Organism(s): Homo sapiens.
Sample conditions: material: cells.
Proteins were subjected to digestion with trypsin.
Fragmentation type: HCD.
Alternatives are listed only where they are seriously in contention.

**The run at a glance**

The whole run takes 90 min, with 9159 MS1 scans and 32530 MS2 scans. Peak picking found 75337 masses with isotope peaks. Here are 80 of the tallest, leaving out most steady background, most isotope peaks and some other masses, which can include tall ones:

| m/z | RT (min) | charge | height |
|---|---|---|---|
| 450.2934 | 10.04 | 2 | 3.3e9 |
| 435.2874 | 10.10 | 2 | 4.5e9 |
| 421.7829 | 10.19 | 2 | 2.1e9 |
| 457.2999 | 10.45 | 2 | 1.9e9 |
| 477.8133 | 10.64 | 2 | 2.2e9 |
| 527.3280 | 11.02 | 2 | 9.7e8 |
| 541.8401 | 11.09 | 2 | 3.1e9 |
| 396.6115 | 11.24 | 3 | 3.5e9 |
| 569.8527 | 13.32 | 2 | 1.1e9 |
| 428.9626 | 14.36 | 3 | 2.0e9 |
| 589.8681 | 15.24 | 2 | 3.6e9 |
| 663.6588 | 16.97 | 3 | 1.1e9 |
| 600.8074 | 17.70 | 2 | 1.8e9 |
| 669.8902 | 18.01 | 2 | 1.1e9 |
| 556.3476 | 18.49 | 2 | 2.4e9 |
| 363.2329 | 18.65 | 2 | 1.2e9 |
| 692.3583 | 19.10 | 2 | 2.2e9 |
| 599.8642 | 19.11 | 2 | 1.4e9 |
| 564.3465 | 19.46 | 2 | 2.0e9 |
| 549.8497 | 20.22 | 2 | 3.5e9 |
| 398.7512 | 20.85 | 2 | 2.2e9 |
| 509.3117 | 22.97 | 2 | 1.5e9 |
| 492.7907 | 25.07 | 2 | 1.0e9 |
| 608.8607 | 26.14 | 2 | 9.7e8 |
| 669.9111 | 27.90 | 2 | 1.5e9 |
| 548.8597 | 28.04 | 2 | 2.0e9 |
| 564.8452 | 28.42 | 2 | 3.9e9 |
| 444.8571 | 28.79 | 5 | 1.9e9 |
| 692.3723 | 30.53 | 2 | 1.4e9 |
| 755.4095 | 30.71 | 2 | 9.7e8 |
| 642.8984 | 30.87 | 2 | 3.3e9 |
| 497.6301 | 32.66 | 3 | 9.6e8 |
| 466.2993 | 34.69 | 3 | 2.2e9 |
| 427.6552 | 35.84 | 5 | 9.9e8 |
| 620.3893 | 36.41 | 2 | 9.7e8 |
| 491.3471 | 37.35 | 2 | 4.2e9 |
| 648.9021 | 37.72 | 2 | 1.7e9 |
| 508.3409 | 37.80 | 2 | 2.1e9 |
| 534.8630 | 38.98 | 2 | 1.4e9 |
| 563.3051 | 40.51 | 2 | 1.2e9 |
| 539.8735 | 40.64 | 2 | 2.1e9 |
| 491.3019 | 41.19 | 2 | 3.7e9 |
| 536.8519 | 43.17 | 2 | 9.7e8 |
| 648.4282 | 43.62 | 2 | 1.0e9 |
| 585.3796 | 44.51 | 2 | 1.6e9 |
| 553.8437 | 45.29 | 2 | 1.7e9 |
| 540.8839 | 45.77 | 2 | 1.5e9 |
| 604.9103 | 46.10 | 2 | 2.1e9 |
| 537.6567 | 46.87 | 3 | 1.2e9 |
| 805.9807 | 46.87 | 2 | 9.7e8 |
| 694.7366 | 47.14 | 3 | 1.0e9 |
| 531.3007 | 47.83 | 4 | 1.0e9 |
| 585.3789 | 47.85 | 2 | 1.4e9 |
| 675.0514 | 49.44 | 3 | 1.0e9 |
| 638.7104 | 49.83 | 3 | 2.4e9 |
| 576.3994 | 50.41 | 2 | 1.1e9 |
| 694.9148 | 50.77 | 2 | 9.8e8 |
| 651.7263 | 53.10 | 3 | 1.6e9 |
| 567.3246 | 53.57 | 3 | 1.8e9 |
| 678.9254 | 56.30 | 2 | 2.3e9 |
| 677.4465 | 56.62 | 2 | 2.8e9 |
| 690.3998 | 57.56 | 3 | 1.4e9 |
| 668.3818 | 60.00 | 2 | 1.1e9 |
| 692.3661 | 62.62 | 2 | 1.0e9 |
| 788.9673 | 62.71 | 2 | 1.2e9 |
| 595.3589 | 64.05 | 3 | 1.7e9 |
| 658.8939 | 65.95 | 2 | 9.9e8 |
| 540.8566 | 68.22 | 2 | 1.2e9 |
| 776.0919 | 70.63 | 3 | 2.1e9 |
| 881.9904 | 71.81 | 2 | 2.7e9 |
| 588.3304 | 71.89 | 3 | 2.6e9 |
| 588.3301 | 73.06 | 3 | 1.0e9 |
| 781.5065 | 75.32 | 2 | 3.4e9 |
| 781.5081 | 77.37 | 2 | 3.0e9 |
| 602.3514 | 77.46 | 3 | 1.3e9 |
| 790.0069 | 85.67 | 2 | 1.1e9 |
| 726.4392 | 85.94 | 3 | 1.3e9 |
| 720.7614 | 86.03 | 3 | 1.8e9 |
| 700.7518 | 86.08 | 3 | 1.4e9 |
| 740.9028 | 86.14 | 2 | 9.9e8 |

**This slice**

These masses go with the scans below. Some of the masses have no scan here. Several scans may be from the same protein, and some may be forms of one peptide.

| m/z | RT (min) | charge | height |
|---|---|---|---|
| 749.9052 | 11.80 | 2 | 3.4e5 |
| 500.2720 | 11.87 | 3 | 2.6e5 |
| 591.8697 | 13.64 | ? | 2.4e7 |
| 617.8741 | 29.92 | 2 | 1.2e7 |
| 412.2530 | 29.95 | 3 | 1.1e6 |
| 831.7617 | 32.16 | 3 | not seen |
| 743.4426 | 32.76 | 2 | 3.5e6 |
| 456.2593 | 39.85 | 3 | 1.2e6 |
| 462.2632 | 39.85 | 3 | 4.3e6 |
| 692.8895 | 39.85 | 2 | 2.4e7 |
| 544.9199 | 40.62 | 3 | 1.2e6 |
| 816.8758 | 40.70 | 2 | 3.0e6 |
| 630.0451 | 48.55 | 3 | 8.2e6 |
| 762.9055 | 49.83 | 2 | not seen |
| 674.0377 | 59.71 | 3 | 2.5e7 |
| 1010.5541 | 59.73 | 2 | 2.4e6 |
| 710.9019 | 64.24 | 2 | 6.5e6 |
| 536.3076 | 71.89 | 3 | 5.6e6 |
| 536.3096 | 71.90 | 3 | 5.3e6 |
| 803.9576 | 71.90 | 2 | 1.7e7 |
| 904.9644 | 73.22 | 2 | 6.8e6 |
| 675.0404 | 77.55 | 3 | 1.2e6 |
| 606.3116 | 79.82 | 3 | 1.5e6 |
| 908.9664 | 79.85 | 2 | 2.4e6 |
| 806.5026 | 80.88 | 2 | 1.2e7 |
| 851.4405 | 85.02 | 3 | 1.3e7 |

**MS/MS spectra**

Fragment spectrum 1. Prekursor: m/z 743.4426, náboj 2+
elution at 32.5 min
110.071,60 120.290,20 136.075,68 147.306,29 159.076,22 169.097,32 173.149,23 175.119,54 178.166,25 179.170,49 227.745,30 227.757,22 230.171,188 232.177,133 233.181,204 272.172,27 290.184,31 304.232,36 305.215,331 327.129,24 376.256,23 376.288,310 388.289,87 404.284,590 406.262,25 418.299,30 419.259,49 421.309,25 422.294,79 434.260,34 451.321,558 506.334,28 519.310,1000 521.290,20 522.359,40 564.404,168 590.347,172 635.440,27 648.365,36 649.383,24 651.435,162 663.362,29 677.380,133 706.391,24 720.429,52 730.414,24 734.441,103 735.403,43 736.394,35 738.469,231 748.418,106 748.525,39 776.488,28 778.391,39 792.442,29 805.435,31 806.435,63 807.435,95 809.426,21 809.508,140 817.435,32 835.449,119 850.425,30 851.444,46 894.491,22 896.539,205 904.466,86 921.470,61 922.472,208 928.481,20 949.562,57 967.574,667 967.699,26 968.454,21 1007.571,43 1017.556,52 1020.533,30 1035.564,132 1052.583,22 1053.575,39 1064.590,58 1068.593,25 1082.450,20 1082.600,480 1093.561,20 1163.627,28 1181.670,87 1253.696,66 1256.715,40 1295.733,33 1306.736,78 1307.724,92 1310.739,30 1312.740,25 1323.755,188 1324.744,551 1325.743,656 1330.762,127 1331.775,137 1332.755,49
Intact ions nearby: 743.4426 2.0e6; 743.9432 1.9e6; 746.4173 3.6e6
Possible peptides:
* (+304.21)-VN(+0.98)ASASSLK(+304.21): 0.99
Labelled peaks: 519.310 = b2 | 967.574 = y7 | 404.284 = b1 | 451.321 = y1 | 1082.600 = y8 | 305.215 = intact tag | 376.288 = a1 | 738.469 = y4 | 922.472 = b7 | 896.539 = y6 | 590.347 = b3 | 564.404 = y2 | 651.435 = y3 | 809.508 = y5 | 677.380 = b4 | 1035.564 = b8 | 835.449 = b6 | 748.418 = b5 | 734.441 = p-H2O++ | 904.466 = b7-H2O | 1064.590 = y8-H2O | 949.562 = y7-H2O | 1017.556 = b8-H2O | 1007.571 = a8 | 817.435 = b6-H2O | 730.414 = b5-H2O | 649.383 = a4 | 894.491 = a7 | 159.076 = int AS

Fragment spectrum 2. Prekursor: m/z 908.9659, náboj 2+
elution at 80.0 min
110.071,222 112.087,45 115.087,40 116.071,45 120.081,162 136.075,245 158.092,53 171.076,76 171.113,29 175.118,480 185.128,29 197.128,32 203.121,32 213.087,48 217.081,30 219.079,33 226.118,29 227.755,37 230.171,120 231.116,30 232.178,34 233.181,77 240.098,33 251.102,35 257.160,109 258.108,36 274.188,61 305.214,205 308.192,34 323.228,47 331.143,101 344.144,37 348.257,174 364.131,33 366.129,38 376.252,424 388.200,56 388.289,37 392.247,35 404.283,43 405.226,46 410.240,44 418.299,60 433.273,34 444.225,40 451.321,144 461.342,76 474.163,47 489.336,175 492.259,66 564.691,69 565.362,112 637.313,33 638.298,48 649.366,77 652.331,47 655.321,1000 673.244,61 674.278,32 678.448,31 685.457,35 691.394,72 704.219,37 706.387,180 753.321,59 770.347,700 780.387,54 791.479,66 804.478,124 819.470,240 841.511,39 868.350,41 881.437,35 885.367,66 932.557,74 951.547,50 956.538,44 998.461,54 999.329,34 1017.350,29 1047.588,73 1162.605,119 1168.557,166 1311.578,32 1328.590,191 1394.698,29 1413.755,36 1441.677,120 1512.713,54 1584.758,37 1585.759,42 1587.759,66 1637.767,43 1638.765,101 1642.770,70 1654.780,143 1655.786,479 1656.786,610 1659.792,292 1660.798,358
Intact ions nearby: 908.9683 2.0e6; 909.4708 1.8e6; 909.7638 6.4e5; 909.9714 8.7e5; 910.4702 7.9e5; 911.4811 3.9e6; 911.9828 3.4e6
Possible peptides:
* (+304.21)-AIC(+57.02)GLIDDYSMVR: 0.99
Labelled peaks: 655.321 = y5 | 770.347 = y6 | 175.118 = y1 | 376.252 = b1 | 136.075 = imm Y | 819.470 = b5 | 305.214 = intact tag | 1328.590 = y11 | 706.387 = b4 | 489.336 = b2 | 348.257 = a1 | 1168.557 = y10 | 1441.677 = y12 | 1162.605 = b8 | 257.160 = y2-NH3 | 331.143 = int IC(+57.02)G | 649.366 = b3 | 461.342 = a2 | 932.557 = b6 | 1047.588 = b7 | 885.367 = y7 | 791.479 = a5 | 492.259 = y4 | 274.188 = y2 | 753.321 = y6-NH3 | 388.200 = y3-NH3 | 998.461 = y8 | 158.092 = y1-NH3 | 638.298 = y5-NH3 | 405.226 = y3 | 112.087 = imm R-NH3 | 868.350 = y7-NH3 | 444.225 = int IC(+57.02)GL | 366.129 = int DYS | 344.144 = int IDD | 251.102 = int YS | 219.079 = int SM | 637.313 = y5-H2O | 203.121 = int MV-CO | 1311.578 = y11-NH3 | 231.116 = int MV | 1394.698 = b10-H2O | 171.113 = int GL

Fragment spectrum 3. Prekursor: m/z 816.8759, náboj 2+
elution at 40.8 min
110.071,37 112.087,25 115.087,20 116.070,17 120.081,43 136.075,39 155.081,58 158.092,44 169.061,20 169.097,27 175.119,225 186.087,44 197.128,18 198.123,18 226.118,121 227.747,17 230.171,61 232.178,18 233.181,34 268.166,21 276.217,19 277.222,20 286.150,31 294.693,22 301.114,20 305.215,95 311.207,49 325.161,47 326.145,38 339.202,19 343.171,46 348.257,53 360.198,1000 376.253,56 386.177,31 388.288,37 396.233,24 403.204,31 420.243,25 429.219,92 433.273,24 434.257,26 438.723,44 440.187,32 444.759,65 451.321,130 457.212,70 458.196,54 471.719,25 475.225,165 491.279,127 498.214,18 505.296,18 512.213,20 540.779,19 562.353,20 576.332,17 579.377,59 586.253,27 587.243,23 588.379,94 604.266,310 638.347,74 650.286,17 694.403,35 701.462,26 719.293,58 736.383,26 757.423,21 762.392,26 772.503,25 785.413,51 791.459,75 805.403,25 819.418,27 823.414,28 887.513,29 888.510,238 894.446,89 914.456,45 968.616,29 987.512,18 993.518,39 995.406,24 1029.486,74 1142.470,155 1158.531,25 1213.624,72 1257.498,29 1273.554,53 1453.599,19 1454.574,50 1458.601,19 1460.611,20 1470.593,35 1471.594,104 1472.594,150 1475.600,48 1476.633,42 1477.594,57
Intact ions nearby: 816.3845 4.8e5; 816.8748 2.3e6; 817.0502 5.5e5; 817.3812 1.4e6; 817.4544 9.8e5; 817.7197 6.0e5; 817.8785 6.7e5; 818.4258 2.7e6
Possible peptides:
* (+304.21)-ADFFEDEN(+0.98)GQR: 0.99
Labelled peaks: 360.198 = y3 | 604.266 = y5 | 175.119 = y1 | 475.225 = y4 | 1142.470 = y9 | 491.279 = b2 | 305.215 = intact tag | 638.347 = b3 | 1029.486 = b6 | 457.212 = y4-H2O | 719.293 = y6 | 376.253 = b1 | 458.196 = y4-NH3 | 348.257 = a1 | 1273.554 = b8 | 785.413 = b4 | 343.171 = y3-NH3 | 914.456 = b5 | 186.087 = int GQ | 158.092 = y1-NH3 | 120.081 = imm F | 286.150 = y2-NH3 | 1257.498 = y10 | 586.253 = y5-H2O | 1158.531 = b7 | 112.087 = imm R-NH3 | 995.406 = y8 | 587.243 = y5-NH3 | 757.423 = a4 | 301.114 = int N(+0.98)GQ

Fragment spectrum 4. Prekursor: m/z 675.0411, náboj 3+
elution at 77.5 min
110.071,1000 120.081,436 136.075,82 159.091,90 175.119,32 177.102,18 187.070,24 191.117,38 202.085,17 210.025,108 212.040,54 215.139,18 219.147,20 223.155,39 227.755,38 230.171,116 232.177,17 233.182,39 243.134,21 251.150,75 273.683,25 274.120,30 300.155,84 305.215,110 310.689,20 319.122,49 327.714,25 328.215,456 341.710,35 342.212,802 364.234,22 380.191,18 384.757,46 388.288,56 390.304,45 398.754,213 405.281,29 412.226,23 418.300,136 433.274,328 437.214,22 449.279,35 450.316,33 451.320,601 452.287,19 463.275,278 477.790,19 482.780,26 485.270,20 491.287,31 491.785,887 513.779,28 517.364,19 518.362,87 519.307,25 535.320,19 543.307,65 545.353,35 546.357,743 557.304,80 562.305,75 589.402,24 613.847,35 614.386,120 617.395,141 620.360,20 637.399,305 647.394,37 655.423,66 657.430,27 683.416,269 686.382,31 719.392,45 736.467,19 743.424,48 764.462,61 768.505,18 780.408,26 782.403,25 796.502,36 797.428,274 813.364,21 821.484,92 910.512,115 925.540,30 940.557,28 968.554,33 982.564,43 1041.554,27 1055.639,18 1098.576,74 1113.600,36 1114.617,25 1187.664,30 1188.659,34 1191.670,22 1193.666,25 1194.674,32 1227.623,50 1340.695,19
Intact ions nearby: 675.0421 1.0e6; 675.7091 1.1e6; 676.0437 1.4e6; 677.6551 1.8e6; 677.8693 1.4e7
Possible peptides:
* (+304.21)-QLHLEGMLC(+57.02)WK(+304.21): 0.99
Labelled peaks: 110.071 = imm H | 491.785 = b6++ | 342.212 = b3++ | 546.357 = b2 | 451.320 = y1 | 433.274 = b1 | 637.399 = y2 | 463.275 = b5++ | 797.428 = y3 | 683.416 = b3 | 398.754 = b4++ | 910.512 = y4 | 305.215 = intact tag | 159.091 = imm W | 518.362 = a2 | 300.155 = int LEG | 557.304 = b7++ | 251.150 = int LH | 1098.576 = y6 | 655.423 = a3 | 1227.623 = y7 | 982.564 = b6 | 223.155 = int LH-CO | 1113.600 = b7 | 796.502 = b4 | 613.847 = b8++ | 274.120 = int LC(+57.02) | 925.540 = b5 | 405.281 = a1 | 1041.554 = y5 | 780.408 = y3-NH3 | 482.780 = b6-H2O++ | 187.070 = int EG | 437.214 = int HLEG | 364.234 = int LHL | 243.134 = int LE | 310.689 = y2-NH3++ | 1340.695 = y8 | 768.505 = a4 | 215.139 = int LE-CO | 380.191 = int HLE

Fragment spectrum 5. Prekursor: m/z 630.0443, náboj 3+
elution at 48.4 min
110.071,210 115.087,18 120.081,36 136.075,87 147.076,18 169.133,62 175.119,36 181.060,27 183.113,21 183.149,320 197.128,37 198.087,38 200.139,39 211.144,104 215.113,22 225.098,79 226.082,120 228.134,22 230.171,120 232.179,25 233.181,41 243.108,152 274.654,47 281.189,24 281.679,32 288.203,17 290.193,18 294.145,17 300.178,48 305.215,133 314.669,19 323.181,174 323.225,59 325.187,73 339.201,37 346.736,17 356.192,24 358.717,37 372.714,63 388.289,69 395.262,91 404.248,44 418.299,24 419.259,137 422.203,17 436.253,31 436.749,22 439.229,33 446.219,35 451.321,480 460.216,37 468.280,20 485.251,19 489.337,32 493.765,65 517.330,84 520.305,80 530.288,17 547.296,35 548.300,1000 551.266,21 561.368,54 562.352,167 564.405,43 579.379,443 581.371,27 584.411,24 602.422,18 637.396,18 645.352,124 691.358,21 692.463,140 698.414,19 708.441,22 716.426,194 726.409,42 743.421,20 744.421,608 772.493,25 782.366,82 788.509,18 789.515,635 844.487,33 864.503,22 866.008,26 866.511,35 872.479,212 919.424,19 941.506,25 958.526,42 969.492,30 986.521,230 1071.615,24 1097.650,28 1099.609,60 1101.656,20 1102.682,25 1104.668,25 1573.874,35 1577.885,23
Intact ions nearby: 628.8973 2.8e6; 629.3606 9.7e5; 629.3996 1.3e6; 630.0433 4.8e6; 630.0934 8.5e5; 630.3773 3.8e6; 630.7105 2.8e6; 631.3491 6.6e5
Possible peptides:
* (+304.21)-NEPVQNLPIQK(+304.21): 0.99
Labelled peaks: 548.300 = b2 | 789.515 = y4 | 744.421 = b4 | 451.321 = y1 | 579.379 = y2 | 183.149 = int LP-CO | 986.521 = b6 | 872.479 = b5 | 716.426 = a4 | 562.352 = y2-NH3 | 243.108 = int QN | 692.463 = y3 | 419.259 = b1 | 305.215 = intact tag | 645.352 = b3 | 211.144 = int LP | 395.262 = y4++ | 520.305 = a2 | 325.187 = int PVQ | 169.133 = int PV-CO | 1099.609 = b7 | 561.368 = y2-H2O | 958.526 = a6 | 726.409 = b4-H2O | 200.139 = int VQ-CO | 197.128 = int PV | 339.201 = int PIQ | 439.229 = int PVQN | 844.487 = a5 | 281.679 = y2-NH3++ | 969.492 = b6-NH3 | 772.493 = y4-NH3 | 1071.615 = a7 | 356.192 = int QNL | 228.134 = int VQ | 215.113 = int QN-CO | 290.193 = y2++ | 530.288 = b2-H2O | 346.736 = y3++

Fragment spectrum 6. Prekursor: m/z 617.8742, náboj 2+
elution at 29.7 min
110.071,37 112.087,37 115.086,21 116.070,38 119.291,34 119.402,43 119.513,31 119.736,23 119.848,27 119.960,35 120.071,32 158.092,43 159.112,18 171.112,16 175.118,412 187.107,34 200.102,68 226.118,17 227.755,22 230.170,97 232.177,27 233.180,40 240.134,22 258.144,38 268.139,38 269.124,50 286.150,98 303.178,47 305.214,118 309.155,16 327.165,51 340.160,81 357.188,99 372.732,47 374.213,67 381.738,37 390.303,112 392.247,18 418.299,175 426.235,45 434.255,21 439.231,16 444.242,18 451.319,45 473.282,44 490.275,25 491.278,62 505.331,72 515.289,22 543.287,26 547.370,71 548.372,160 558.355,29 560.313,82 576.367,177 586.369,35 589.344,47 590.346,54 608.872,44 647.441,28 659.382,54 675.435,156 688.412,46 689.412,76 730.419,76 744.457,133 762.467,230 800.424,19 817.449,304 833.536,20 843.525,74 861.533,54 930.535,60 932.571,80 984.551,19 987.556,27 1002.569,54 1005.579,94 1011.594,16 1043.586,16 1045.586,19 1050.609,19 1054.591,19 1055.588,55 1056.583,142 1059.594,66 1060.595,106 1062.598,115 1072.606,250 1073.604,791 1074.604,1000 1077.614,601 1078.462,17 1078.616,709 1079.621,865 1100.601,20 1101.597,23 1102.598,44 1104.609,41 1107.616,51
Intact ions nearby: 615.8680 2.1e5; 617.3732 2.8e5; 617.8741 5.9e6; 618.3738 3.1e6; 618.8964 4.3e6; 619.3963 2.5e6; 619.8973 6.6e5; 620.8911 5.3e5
Possible peptides:
* (+304.21)-ISAVSVAQR: 0.99
Labelled peaks: 175.118 = y1 | 817.449 = y8 | 762.467 = b5 | 576.367 = b3 | 418.299 = b1 | 548.372 = a3 | 675.435 = b4 | 744.457 = b5-H2O | 305.214 = intact tag | 390.303 = a1 | 357.188 = y3-NH3 | 286.150 = y2-NH3 | 560.313 = y5 | 932.571 = b7 | 730.419 = y7 | 843.525 = b6-H2O | 505.331 = b2 | 374.213 = y3 | 861.533 = b6 | 659.382 = y6 | 303.178 = y2 | 608.872 = p-H2O++ | 473.282 = y4 | 158.092 = y1-NH3 | 258.144 = int SAV | 112.087 = imm R-NH3 | 558.355 = b3-H2O | 647.441 = a4 | 543.287 = y5-NH3 | 240.134 = int SAV-H2O | 833.536 = a6 | 800.424 = y8-NH3

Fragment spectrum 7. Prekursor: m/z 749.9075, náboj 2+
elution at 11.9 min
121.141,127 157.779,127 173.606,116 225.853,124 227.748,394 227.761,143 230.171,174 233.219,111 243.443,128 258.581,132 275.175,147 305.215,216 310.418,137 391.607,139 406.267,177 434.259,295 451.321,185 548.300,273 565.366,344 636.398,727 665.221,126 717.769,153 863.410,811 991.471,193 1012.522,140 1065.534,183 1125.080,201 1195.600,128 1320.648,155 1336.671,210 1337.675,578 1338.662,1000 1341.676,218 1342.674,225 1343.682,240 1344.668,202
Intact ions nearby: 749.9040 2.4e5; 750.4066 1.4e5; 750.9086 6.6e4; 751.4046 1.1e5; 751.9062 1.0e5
Possible peptides:
* (+304.21)-ENAEDAGGK(+304.21): 0.90
Labelled peaks: 863.410 = b5 | 636.398 = y4 | 565.366 = y3 | 434.259 = b1 | 548.300 = b2 | 305.215 = intact tag | 991.471 = b7 | 451.321 = y1 | 406.267 = a1

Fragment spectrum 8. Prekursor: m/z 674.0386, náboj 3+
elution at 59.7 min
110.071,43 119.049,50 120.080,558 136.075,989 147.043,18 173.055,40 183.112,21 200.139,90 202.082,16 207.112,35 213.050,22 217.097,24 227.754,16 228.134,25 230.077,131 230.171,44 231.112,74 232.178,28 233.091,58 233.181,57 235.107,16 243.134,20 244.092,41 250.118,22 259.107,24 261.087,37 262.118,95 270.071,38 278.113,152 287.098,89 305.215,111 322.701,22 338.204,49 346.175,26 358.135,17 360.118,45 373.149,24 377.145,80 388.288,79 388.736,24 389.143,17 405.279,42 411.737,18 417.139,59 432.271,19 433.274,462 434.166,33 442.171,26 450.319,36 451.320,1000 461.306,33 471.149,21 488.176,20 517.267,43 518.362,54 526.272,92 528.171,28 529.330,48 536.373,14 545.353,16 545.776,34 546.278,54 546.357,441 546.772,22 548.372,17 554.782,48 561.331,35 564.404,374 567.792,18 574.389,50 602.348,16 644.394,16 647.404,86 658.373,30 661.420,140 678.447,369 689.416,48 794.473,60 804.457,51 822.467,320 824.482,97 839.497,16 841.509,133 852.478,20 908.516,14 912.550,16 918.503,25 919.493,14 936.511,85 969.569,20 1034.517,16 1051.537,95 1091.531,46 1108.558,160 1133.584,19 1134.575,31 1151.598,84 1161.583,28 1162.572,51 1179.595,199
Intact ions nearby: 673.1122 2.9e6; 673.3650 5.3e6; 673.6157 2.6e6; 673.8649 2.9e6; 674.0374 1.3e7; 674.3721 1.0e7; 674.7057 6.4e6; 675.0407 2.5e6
Possible peptides:
* (+304.21)-QLEFNDGAYNIK(+304.21): 0.99
Labelled peaks: 451.320 = y1 | 136.075 = imm Y | 120.080 = imm F | 433.274 = b1 | 546.357 = b2 | 564.404 = y2 | 678.447 = y3 | 822.467 = b4 | 1179.595 = b8 | 1108.558 = b7 | 278.113 = int YN | 661.420 = y3-NH3 | 841.509 = y4 | 230.077 = int ND | 305.215 = intact tag | 824.482 = y4-NH3 | 262.118 = int FN | 1051.537 = b6 | 200.139 = int NI-CO | 287.098 = int NDG | 647.404 = a3 | 936.511 = b5 | 1151.598 = a8 | 377.145 = int FND | 794.473 = a4 | 518.362 = a2 | 804.457 = b4-H2O | 1162.572 = b8-NH3 | 529.330 = b2-NH3 | 1091.531 = b7-NH3 | 405.279 = a1 | 244.092 = int DGA | 173.055 = int DG | 207.112 = int AY-CO | 434.166 = int FNDG | 658.373 = b3-NH3 | 1161.583 = b8-H2O | 918.503 = b5-H2O | 228.134 = int NI | 250.118 = int YN-CO | 969.569 = y6 | 243.134 = int LE | 358.135 = int NDGA | 1034.517 = b6-NH3 | 235.107 = int AY | 912.550 = y5 | 202.082 = int ND-CO | 908.516 = a5 | 919.493 = b5-NH3

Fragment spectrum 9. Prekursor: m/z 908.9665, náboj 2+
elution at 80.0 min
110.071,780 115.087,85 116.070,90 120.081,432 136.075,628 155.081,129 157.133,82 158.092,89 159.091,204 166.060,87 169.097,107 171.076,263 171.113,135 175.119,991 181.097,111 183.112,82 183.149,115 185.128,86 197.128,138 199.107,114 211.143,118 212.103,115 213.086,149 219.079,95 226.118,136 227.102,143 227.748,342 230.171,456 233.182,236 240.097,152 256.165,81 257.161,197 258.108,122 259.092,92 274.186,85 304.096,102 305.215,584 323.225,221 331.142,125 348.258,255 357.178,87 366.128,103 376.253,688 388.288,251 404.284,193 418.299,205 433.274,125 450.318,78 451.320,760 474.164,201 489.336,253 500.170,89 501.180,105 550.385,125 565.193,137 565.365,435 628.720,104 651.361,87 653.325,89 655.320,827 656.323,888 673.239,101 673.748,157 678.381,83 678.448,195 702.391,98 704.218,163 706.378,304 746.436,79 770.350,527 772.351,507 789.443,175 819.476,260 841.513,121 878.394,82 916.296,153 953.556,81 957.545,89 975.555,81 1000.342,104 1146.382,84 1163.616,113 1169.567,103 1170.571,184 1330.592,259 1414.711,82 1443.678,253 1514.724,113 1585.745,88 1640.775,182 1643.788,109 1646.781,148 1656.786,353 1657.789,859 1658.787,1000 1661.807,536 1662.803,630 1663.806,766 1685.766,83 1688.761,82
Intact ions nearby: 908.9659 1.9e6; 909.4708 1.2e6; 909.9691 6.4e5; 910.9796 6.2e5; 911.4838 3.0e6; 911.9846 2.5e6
The same precursor as scan 2 and at about the same time. Recurring here: that scan's b1, b2, b4, b5, y1, y2, y5 and y6.
Possible peptides:
* (+304.21)-AIC(+57.02)GLIDDYSMVR: 0.99
Labelled peaks: 175.119 = y1 | 655.320 = y5 | 376.253 = b1 | 136.075 = imm Y | 305.215 = intact tag | 770.350 = y6 | 706.378 = b4 | 819.476 = b5 | 348.258 = a1 | 489.336 = b2 | 257.161 = y2-NH3 | 331.142 = int IC(+57.02)G | 366.128 = int DYS | 158.092 = y1-NH3 | 274.186 = y2

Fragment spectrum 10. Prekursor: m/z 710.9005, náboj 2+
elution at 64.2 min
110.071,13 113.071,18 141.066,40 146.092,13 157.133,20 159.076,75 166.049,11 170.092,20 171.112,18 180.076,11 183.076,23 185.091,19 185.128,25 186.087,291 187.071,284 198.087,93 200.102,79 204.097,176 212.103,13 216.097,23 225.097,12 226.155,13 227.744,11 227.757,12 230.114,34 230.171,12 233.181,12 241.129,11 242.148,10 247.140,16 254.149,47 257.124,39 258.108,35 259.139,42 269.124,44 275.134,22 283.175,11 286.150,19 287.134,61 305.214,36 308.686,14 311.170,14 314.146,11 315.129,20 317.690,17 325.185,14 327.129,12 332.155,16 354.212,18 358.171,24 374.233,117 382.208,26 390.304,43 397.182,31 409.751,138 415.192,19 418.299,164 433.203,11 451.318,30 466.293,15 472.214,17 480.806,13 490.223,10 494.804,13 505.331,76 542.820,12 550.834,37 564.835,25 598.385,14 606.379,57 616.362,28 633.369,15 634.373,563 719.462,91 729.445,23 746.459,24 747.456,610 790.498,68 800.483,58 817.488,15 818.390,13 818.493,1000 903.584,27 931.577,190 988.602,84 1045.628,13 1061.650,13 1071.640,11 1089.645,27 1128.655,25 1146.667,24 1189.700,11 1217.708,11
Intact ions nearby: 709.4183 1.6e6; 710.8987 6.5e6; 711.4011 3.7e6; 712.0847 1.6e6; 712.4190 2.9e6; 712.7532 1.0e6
Possible peptides:
* (+304.21)-LSELALGTGAQG: 0.99
Labelled peaks: 818.493 = b5 | 747.456 = b4 | 634.373 = b3 | 186.087 = y2-H2O | 187.071 = y2-NH3 | 931.577 = b6 | 204.097 = y2 | 418.299 = b1 | 198.087 = int GTG-H2O | 719.462 = a4 | 988.602 = b7 | 200.102 = int AQ | 505.331 = b2 | 159.076 = int GT | 790.498 = a5 | 287.134 = int GTGA | 800.483 = b5-H2O | 606.379 = a3 | 390.304 = a1 | 141.066 = int GT-H2O | 257.124 = y3-H2O | 305.214 = intact tag | 258.108 = y3-NH3 | 230.114 = int TGA | 616.362 = b3-H2O | 1089.645 = b8 | 903.584 = a6 | 1128.655 = b9-H2O | 185.128 = int LA | 358.171 = int TGAQ | 1146.667 = b9 | 729.445 = b4-H2O | 216.097 = int GTG | 275.134 = y3 | 157.133 = int LA-CO | 315.129 = y4-NH3 | 415.192 = y5-H2O | 171.112 = int LG | 472.214 = y6-H2O | 332.155 = y4 | 212.103 = int TGA-H2O | 1061.650 = a8 | 433.203 = y5 | 1071.640 = b8-H2O | 314.146 = y4-H2O | 1217.708 = b10 | 242.148 = int ALG | 490.223 = y6

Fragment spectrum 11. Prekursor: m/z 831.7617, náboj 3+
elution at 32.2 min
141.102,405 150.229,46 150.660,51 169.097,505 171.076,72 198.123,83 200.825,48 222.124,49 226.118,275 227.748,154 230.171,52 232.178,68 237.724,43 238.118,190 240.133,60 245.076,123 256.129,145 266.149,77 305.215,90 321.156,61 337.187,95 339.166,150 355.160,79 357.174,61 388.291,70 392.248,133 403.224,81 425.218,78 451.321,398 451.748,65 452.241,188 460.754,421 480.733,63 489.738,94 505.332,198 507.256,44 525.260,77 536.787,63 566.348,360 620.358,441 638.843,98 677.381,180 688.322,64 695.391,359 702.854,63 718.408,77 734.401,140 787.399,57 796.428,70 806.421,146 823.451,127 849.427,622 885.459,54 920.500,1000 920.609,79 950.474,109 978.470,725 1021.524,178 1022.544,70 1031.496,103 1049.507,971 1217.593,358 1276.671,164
Possible peptides:
* (+304.21)-SLN(+0.98)GGDEAPAPASTPQEDK(+304.21): 0.99
Labelled peaks: 920.500 = y5 | 1049.507 = b8 | 978.470 = b7 | 849.427 = b6 | 169.097 = int AP | 620.358 = b3 | 460.754 = y5++ | 141.102 = int AP-CO | 451.321 = y1 | 566.348 = y2 | 695.391 = y3 | 1217.593 = b10 | 226.118 = int PQ | 505.332 = b2 | 238.118 = int PAS-H2O | 452.241 = y5-NH3++ | 677.381 = b4 | 1276.671 = y9 | 806.421 = y4-NH3 | 256.129 = int PAS | 734.401 = b5 | 392.248 = b1 | 823.451 = y4 | 245.076 = int DE | 950.474 = a7 | 1031.496 = b8-H2O | 638.843 = y9++ | 337.187 = int APAP | 305.215 = intact tag | 198.123 = int PQ-CO | 403.224 = y4-H2O++ | 355.160 = int PQE | 266.149 = int PAP | 451.748 = y5-H2O++ | 240.133 = int APA

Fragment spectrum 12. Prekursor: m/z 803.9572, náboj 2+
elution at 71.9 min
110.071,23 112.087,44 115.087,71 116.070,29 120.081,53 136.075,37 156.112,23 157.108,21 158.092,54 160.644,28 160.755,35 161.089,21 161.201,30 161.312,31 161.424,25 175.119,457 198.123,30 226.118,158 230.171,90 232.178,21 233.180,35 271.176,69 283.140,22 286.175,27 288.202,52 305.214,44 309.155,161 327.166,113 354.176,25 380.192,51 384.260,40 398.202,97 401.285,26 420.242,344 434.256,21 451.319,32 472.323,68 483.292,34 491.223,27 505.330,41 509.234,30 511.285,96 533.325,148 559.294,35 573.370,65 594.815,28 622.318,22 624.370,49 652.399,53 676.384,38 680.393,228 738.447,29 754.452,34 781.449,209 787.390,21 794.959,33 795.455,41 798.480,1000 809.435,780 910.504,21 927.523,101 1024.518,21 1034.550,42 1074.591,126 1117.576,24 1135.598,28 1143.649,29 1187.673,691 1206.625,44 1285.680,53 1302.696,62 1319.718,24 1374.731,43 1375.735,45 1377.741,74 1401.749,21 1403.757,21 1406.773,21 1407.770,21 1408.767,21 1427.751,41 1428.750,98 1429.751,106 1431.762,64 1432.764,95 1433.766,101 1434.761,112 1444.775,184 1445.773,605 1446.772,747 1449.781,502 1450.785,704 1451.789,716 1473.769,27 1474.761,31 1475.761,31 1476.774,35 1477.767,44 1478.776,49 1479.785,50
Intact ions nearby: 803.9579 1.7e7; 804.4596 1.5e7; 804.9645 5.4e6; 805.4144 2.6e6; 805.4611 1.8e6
Possible peptides:
* (+304.21)-DLFEPQTALLR: 0.99
Labelled peaks: 798.480 = y7 | 809.435 = b4 | 1187.673 = y10 | 175.119 = y1 | 420.242 = b1 | 680.393 = b3 | 781.449 = y7-NH3 | 309.155 = int PQT-H2O | 226.118 = int PQ | 533.325 = b2 | 1074.591 = y9 | 327.166 = int PQT | 927.523 = y8 | 398.202 = int PQTA | 511.285 = int PQTAL | 271.176 = y2-NH3 | 472.323 = y4 | 573.370 = y5 | 1302.696 = b9-NH3 | 158.092 = y1-NH3 | 652.399 = a3 | 120.081 = imm F | 288.202 = y2 | 624.370 = int PQTALL | 112.087 = imm R-NH3 | 1206.625 = b8 | 305.214 = intact tag | 1034.550 = b6 | 505.330 = a2 | 795.455 = p-H2O++ isotope | 384.260 = y3-NH3 | 794.959 = p-H2O++ | 198.123 = int PQ-CO | 1135.598 = b7 | 286.175 = int TAL | 401.285 = y3 | 1117.576 = b7-H2O | 1319.718 = b9 | 910.504 = y8-NH3 | 157.108 = y1-H2O

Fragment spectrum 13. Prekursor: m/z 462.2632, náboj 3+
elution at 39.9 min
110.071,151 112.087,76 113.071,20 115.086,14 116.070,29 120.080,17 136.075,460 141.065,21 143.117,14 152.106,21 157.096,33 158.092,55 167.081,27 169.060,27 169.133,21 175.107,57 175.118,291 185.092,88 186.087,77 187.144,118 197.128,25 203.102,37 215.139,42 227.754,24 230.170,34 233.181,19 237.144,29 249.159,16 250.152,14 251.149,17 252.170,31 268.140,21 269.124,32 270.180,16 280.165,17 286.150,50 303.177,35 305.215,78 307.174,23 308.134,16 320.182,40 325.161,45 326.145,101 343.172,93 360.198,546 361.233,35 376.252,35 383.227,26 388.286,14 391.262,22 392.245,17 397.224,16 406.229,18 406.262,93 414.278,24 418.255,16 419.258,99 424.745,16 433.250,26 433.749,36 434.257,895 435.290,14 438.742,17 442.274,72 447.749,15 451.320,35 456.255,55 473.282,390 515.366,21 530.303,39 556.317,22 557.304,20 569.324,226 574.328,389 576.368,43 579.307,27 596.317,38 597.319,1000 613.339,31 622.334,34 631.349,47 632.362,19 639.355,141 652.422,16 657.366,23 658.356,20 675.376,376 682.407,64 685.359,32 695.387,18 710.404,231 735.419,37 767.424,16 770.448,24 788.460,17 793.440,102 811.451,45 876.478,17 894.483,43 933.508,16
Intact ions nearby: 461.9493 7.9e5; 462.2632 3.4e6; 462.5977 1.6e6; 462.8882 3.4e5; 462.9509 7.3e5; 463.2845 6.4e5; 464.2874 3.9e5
Possible peptides:
* (+304.21)-EYLTTLGQR: 0.99
Labelled peaks: 597.319 = b2 | 434.257 = b1 | 360.198 = y3 | 136.075 = imm Y | 473.282 = y4 | 574.328 = y5 | 675.376 = y6 | 175.118 = y1 | 710.404 = b3 | 569.324 = a2 | 187.144 = int LT-CO | 793.440 = b4-H2O | 343.172 = y3-NH3 | 406.262 = a1 | 185.092 = int TT-H2O | 305.215 = intact tag | 186.087 = int GQ | 112.087 = imm R-NH3 | 682.407 = a3 | 175.107 = int TT-CO | 158.092 = y1-NH3 | 456.255 = p-H2O+++ | 286.150 = y2-NH3 | 811.451 = b4 | 894.483 = b5-H2O | 215.139 = int LT | 203.102 = int TT | 303.177 = y2 | 237.144 = y4++ | 579.307 = b2-H2O | 197.128 = int LT-H2O | 770.448 = y7-H2O | 657.366 = y6-H2O | 556.317 = y5-H2O | 658.356 = y6-NH3 | 557.304 = y5-NH3 | 788.460 = y7 | 933.508 = y8-H2O

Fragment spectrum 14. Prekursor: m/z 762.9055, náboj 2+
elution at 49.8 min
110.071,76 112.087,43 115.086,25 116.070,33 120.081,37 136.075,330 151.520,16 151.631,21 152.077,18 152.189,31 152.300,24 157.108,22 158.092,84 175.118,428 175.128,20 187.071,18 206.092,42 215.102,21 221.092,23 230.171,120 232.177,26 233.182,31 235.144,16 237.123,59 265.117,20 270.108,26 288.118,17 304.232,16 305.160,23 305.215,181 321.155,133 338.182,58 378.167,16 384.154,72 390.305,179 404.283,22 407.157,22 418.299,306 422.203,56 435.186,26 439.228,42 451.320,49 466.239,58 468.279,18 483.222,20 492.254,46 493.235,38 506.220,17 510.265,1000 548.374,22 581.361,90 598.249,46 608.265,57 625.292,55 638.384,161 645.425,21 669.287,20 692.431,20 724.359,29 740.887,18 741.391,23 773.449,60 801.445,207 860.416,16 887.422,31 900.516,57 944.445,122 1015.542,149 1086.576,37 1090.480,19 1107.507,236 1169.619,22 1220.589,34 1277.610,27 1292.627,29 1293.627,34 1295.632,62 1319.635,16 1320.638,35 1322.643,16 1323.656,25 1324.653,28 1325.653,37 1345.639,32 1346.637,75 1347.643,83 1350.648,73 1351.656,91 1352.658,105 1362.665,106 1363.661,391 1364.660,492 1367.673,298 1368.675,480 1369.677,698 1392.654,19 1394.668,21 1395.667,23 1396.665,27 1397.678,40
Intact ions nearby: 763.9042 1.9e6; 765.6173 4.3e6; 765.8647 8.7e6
Possible peptides:
* (+304.21)-IYGYVDATYR: 0.99
Labelled peaks: 510.265 = y4 | 175.118 = y1 | 136.075 = imm Y | 418.299 = b1 | 1107.507 = y9 | 801.445 = b4 | 305.215 = intact tag | 390.305 = a1 | 638.384 = b3 | 1015.542 = b6 | 321.155 = y2-NH3 | 944.445 = y8 | 581.361 = b2 | 158.092 = y1-NH3 | 384.154 = int YGY | 773.449 = a4 | 237.123 = int TY-CO | 338.182 = y2 | 608.265 = y5-NH3 | 900.516 = b5 | 422.203 = y3-NH3 | 625.292 = y5 | 492.254 = y4-H2O | 112.087 = imm R-NH3 | 439.228 = y3 | 493.235 = y4-NH3 | 1086.576 = b7 | 887.422 = y7 | 724.359 = y6 | 435.186 = int GYVD | 270.108 = int DAT-H2O | 221.092 = int YG | 1169.619 = b8-H2O | 157.108 = y1-H2O | 215.102 = int VD | 265.117 = int TY | 483.222 = int YGYV | 1090.480 = y9-NH3 | 187.071 = int DA | 288.118 = int DAT | 378.167 = int YVD

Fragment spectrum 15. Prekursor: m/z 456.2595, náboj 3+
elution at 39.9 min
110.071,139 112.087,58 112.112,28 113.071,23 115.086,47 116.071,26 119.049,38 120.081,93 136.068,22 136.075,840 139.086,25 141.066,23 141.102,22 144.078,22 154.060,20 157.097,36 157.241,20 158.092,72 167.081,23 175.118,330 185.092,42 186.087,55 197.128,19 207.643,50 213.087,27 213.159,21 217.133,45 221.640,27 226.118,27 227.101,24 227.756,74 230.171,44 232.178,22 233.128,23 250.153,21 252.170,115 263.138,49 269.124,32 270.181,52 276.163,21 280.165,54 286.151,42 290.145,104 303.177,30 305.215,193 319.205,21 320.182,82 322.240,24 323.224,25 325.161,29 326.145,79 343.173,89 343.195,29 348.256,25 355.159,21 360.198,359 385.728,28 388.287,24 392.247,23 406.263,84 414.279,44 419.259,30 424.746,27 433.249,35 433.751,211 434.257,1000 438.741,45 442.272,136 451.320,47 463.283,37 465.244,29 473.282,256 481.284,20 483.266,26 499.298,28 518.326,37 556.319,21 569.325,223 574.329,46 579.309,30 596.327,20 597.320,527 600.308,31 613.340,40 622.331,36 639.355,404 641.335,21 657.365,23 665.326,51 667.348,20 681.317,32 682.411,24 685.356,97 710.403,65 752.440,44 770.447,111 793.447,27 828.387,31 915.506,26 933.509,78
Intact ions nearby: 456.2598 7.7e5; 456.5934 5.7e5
Against scan 13, the neutral mass is about 18.01 Da lighter. Shared peaks include that scan's b1, b2, b3, y1, y2, y3, y4 and y5. Shifted by that mass: scan 13's y6 to 657.365, y7 to 770.447.
Possible peptides:
* (+304.21)-EYLT(-18.01)TLGQR: 0.85
Labelled peaks: 434.257 = b1 | 136.075 = imm Y | 597.320 = b2 | 639.355 = y6-H2O | 360.198 = y3 | 175.118 = y1 | 473.282 = y4 | 569.325 = a2 | 305.215 = intact tag | 770.447 = y7 | 343.173 = y3-NH3 | 406.263 = a1 | 320.182 = y6-H2O++ | 933.509 = y8 | 158.092 = y1-NH3 | 710.403 = b3 | 112.087 = imm R-NH3 | 186.087 = int GQ | 574.329 = y5 | 752.440 = y7-H2O | 286.151 = y2-NH3 | 185.092 = int T(-18.01)T | 157.097 = int T(-18.01)T-CO | 579.309 = b2-H2O | 303.177 = y2 | 385.728 = y7++ | 915.506 = y8-H2O | 682.411 = a3 | 657.365 = y6 | 167.081 = int T(-18.01)T-H2O | 556.319 = y5-H2O | 197.128 = int LT(-18.01)

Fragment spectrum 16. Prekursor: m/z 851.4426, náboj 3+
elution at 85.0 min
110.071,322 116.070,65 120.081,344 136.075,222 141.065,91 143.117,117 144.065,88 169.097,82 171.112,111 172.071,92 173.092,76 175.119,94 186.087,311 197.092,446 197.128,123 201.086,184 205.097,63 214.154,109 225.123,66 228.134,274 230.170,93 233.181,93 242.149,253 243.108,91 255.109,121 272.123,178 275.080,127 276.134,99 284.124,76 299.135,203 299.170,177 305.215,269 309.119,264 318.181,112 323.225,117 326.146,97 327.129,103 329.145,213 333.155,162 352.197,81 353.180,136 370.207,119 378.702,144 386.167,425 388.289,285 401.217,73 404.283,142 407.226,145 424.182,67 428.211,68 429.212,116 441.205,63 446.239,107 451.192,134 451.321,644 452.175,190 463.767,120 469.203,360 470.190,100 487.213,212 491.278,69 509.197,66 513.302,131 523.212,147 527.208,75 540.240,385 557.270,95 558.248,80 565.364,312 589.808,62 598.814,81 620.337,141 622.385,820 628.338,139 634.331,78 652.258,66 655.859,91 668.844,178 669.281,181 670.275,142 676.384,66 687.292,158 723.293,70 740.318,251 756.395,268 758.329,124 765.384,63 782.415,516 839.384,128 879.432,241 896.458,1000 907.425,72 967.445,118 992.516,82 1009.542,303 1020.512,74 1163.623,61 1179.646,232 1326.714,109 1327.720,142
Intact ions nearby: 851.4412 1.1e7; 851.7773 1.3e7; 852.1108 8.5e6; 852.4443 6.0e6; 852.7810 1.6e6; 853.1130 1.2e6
Possible peptides:
* (+42.01)-TANGTAEAVQIQFGLINC(+57.02)GNK(+304.21): 0.99
Labelled peaks: 896.458 = y5 | 622.385 = y3 | 451.321 = y1 | 782.415 = y4 | 197.092 = b2-H2O | 386.167 = b4 | 540.240 = b6-H2O | 469.203 = b5-H2O | 120.081 = imm F | 565.364 = y2 | 186.087 = int AN | 1009.542 = y6 | 228.134 = int VQ | 305.215 = intact tag | 242.149 = int QI | 740.318 = b8-H2O | 879.432 = y5-NH3 | 1179.646 = y8 | 329.145 = b3 | 487.213 = b5 | 201.086 = int AE | 669.281 = b7-H2O | 272.123 = int AEA | 299.170 = int AVQ | 333.155 = int QFG | 687.292 = b7 | 1327.720 = y9 isotope | 839.384 = b9-H2O | 275.080 = int NC(+57.02) | 758.329 = b8 | 370.207 = int QIQ | 967.445 = b10-H2O | 143.117 = int AV-CO | 318.181 = int FGL | 171.112 = int AV | 214.154 = int QI-CO | 1326.714 = y9 | 446.239 = int IQFG | 470.190 = b5-NH3 | 276.134 = int QF | 172.071 = int NG | 243.108 = int ANG | 144.065 = b1 | 992.516 = y6-NH3 | 558.248 = b6 | 173.092 = int TA | 428.211 = int EAVQ | 116.070 = a1 | 765.384 = y4-NH3 | 205.097 = int FG

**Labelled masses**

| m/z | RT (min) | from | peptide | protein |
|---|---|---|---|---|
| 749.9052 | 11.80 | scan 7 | (+304.21)-ENAEDAGGK(+304.21) | MICAL1 |
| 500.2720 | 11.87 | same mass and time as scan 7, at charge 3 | (+304.21)-ENAEDAGGK(+304.21) | MICAL1 |
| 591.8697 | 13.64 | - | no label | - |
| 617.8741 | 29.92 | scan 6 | (+304.21)-ISAVSVAQR | DHX30 |
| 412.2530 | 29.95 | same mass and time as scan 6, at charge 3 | (+304.21)-ISAVSVAQR | DHX30 |
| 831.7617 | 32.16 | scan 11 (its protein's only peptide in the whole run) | (+304.21)-SLN(+0.98)GGDEAPAPASTPQEDK(+304.21) | DEF6 (rests on one peptide) |
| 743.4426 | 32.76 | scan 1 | (+304.21)-VN(+0.98)ASASSLK(+304.21) | FSCN1 |
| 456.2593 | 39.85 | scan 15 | (+304.21)-EYLT(-18.01)TLGQR | DHX30 |
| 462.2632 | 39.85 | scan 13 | (+304.21)-EYLTTLGQR | DHX30 |
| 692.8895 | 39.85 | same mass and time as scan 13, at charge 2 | (+304.21)-EYLTTLGQR | DHX30 |
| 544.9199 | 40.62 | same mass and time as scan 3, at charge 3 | (+304.21)-ADFFEDEN(+0.98)GQR | ACSL3 |
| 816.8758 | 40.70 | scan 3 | (+304.21)-ADFFEDEN(+0.98)GQR | ACSL3 |
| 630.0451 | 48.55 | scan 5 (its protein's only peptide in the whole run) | (+304.21)-NEPVQNLPIQK(+304.21) | PLD1 (rests on one peptide) |
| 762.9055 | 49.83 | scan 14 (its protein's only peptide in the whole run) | (+304.21)-IYGYVDATYR | PSMB6 (rests on one peptide) |
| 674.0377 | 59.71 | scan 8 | (+304.21)-QLEFNDGAYNIK(+304.21) | FSCN1 |
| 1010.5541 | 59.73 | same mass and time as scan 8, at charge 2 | (+304.21)-QLEFNDGAYNIK(+304.21) | FSCN1 |
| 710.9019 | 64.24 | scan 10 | (+304.21)-LSELALGTGAQG | MICAL1 |
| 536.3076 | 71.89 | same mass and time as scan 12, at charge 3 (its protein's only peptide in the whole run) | (+304.21)-DLFEPQTALLR | MED23 (rests on one peptide) |
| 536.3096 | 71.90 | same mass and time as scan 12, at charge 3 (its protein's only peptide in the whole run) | (+304.21)-DLFEPQTALLR | MED23 (rests on one peptide) |
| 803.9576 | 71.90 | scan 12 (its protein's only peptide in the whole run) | (+304.21)-DLFEPQTALLR | MED23 (rests on one peptide) |
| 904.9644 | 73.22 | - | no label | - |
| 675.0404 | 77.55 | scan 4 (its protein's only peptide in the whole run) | (+304.21)-QLHLEGMLC(+57.02)WK(+304.21) | ARHGEF18 (rests on one peptide) |
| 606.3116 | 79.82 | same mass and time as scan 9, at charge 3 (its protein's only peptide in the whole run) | (+304.21)-AIC(+57.02)GLIDDYSMVR | GPN3 (rests on one peptide) |
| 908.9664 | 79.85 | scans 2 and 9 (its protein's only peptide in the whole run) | (+304.21)-AIC(+57.02)GLIDDYSMVR | GPN3 (rests on one peptide) |
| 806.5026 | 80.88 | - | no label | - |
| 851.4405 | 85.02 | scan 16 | (+42.01)-TANGTAEAVQIQFGLINC(+57.02)GNK(+304.21) | FSCN1 |

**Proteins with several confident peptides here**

- Scans 1, 8 and 16: 3 peptides of Fascin (FSCN1, Q16658). These scans cover residues 2-22, 33-41 and 415-426 of its 493 residues.
- Scans 6, 13 and 15: 2 peptides of ATP-dependent RNA helicase DHX30 (DHX30, Q7L2E3). These scans cover residues 494-502 and 865-873 of its 1194 residues.
- Scans 7 and 10: 2 peptides of [F-actin]-monooxygenase MICAL1 (MICAL1, Q8TDZ2). These scans cover residues 649-657 and 1056-1067 of its 1067 residues.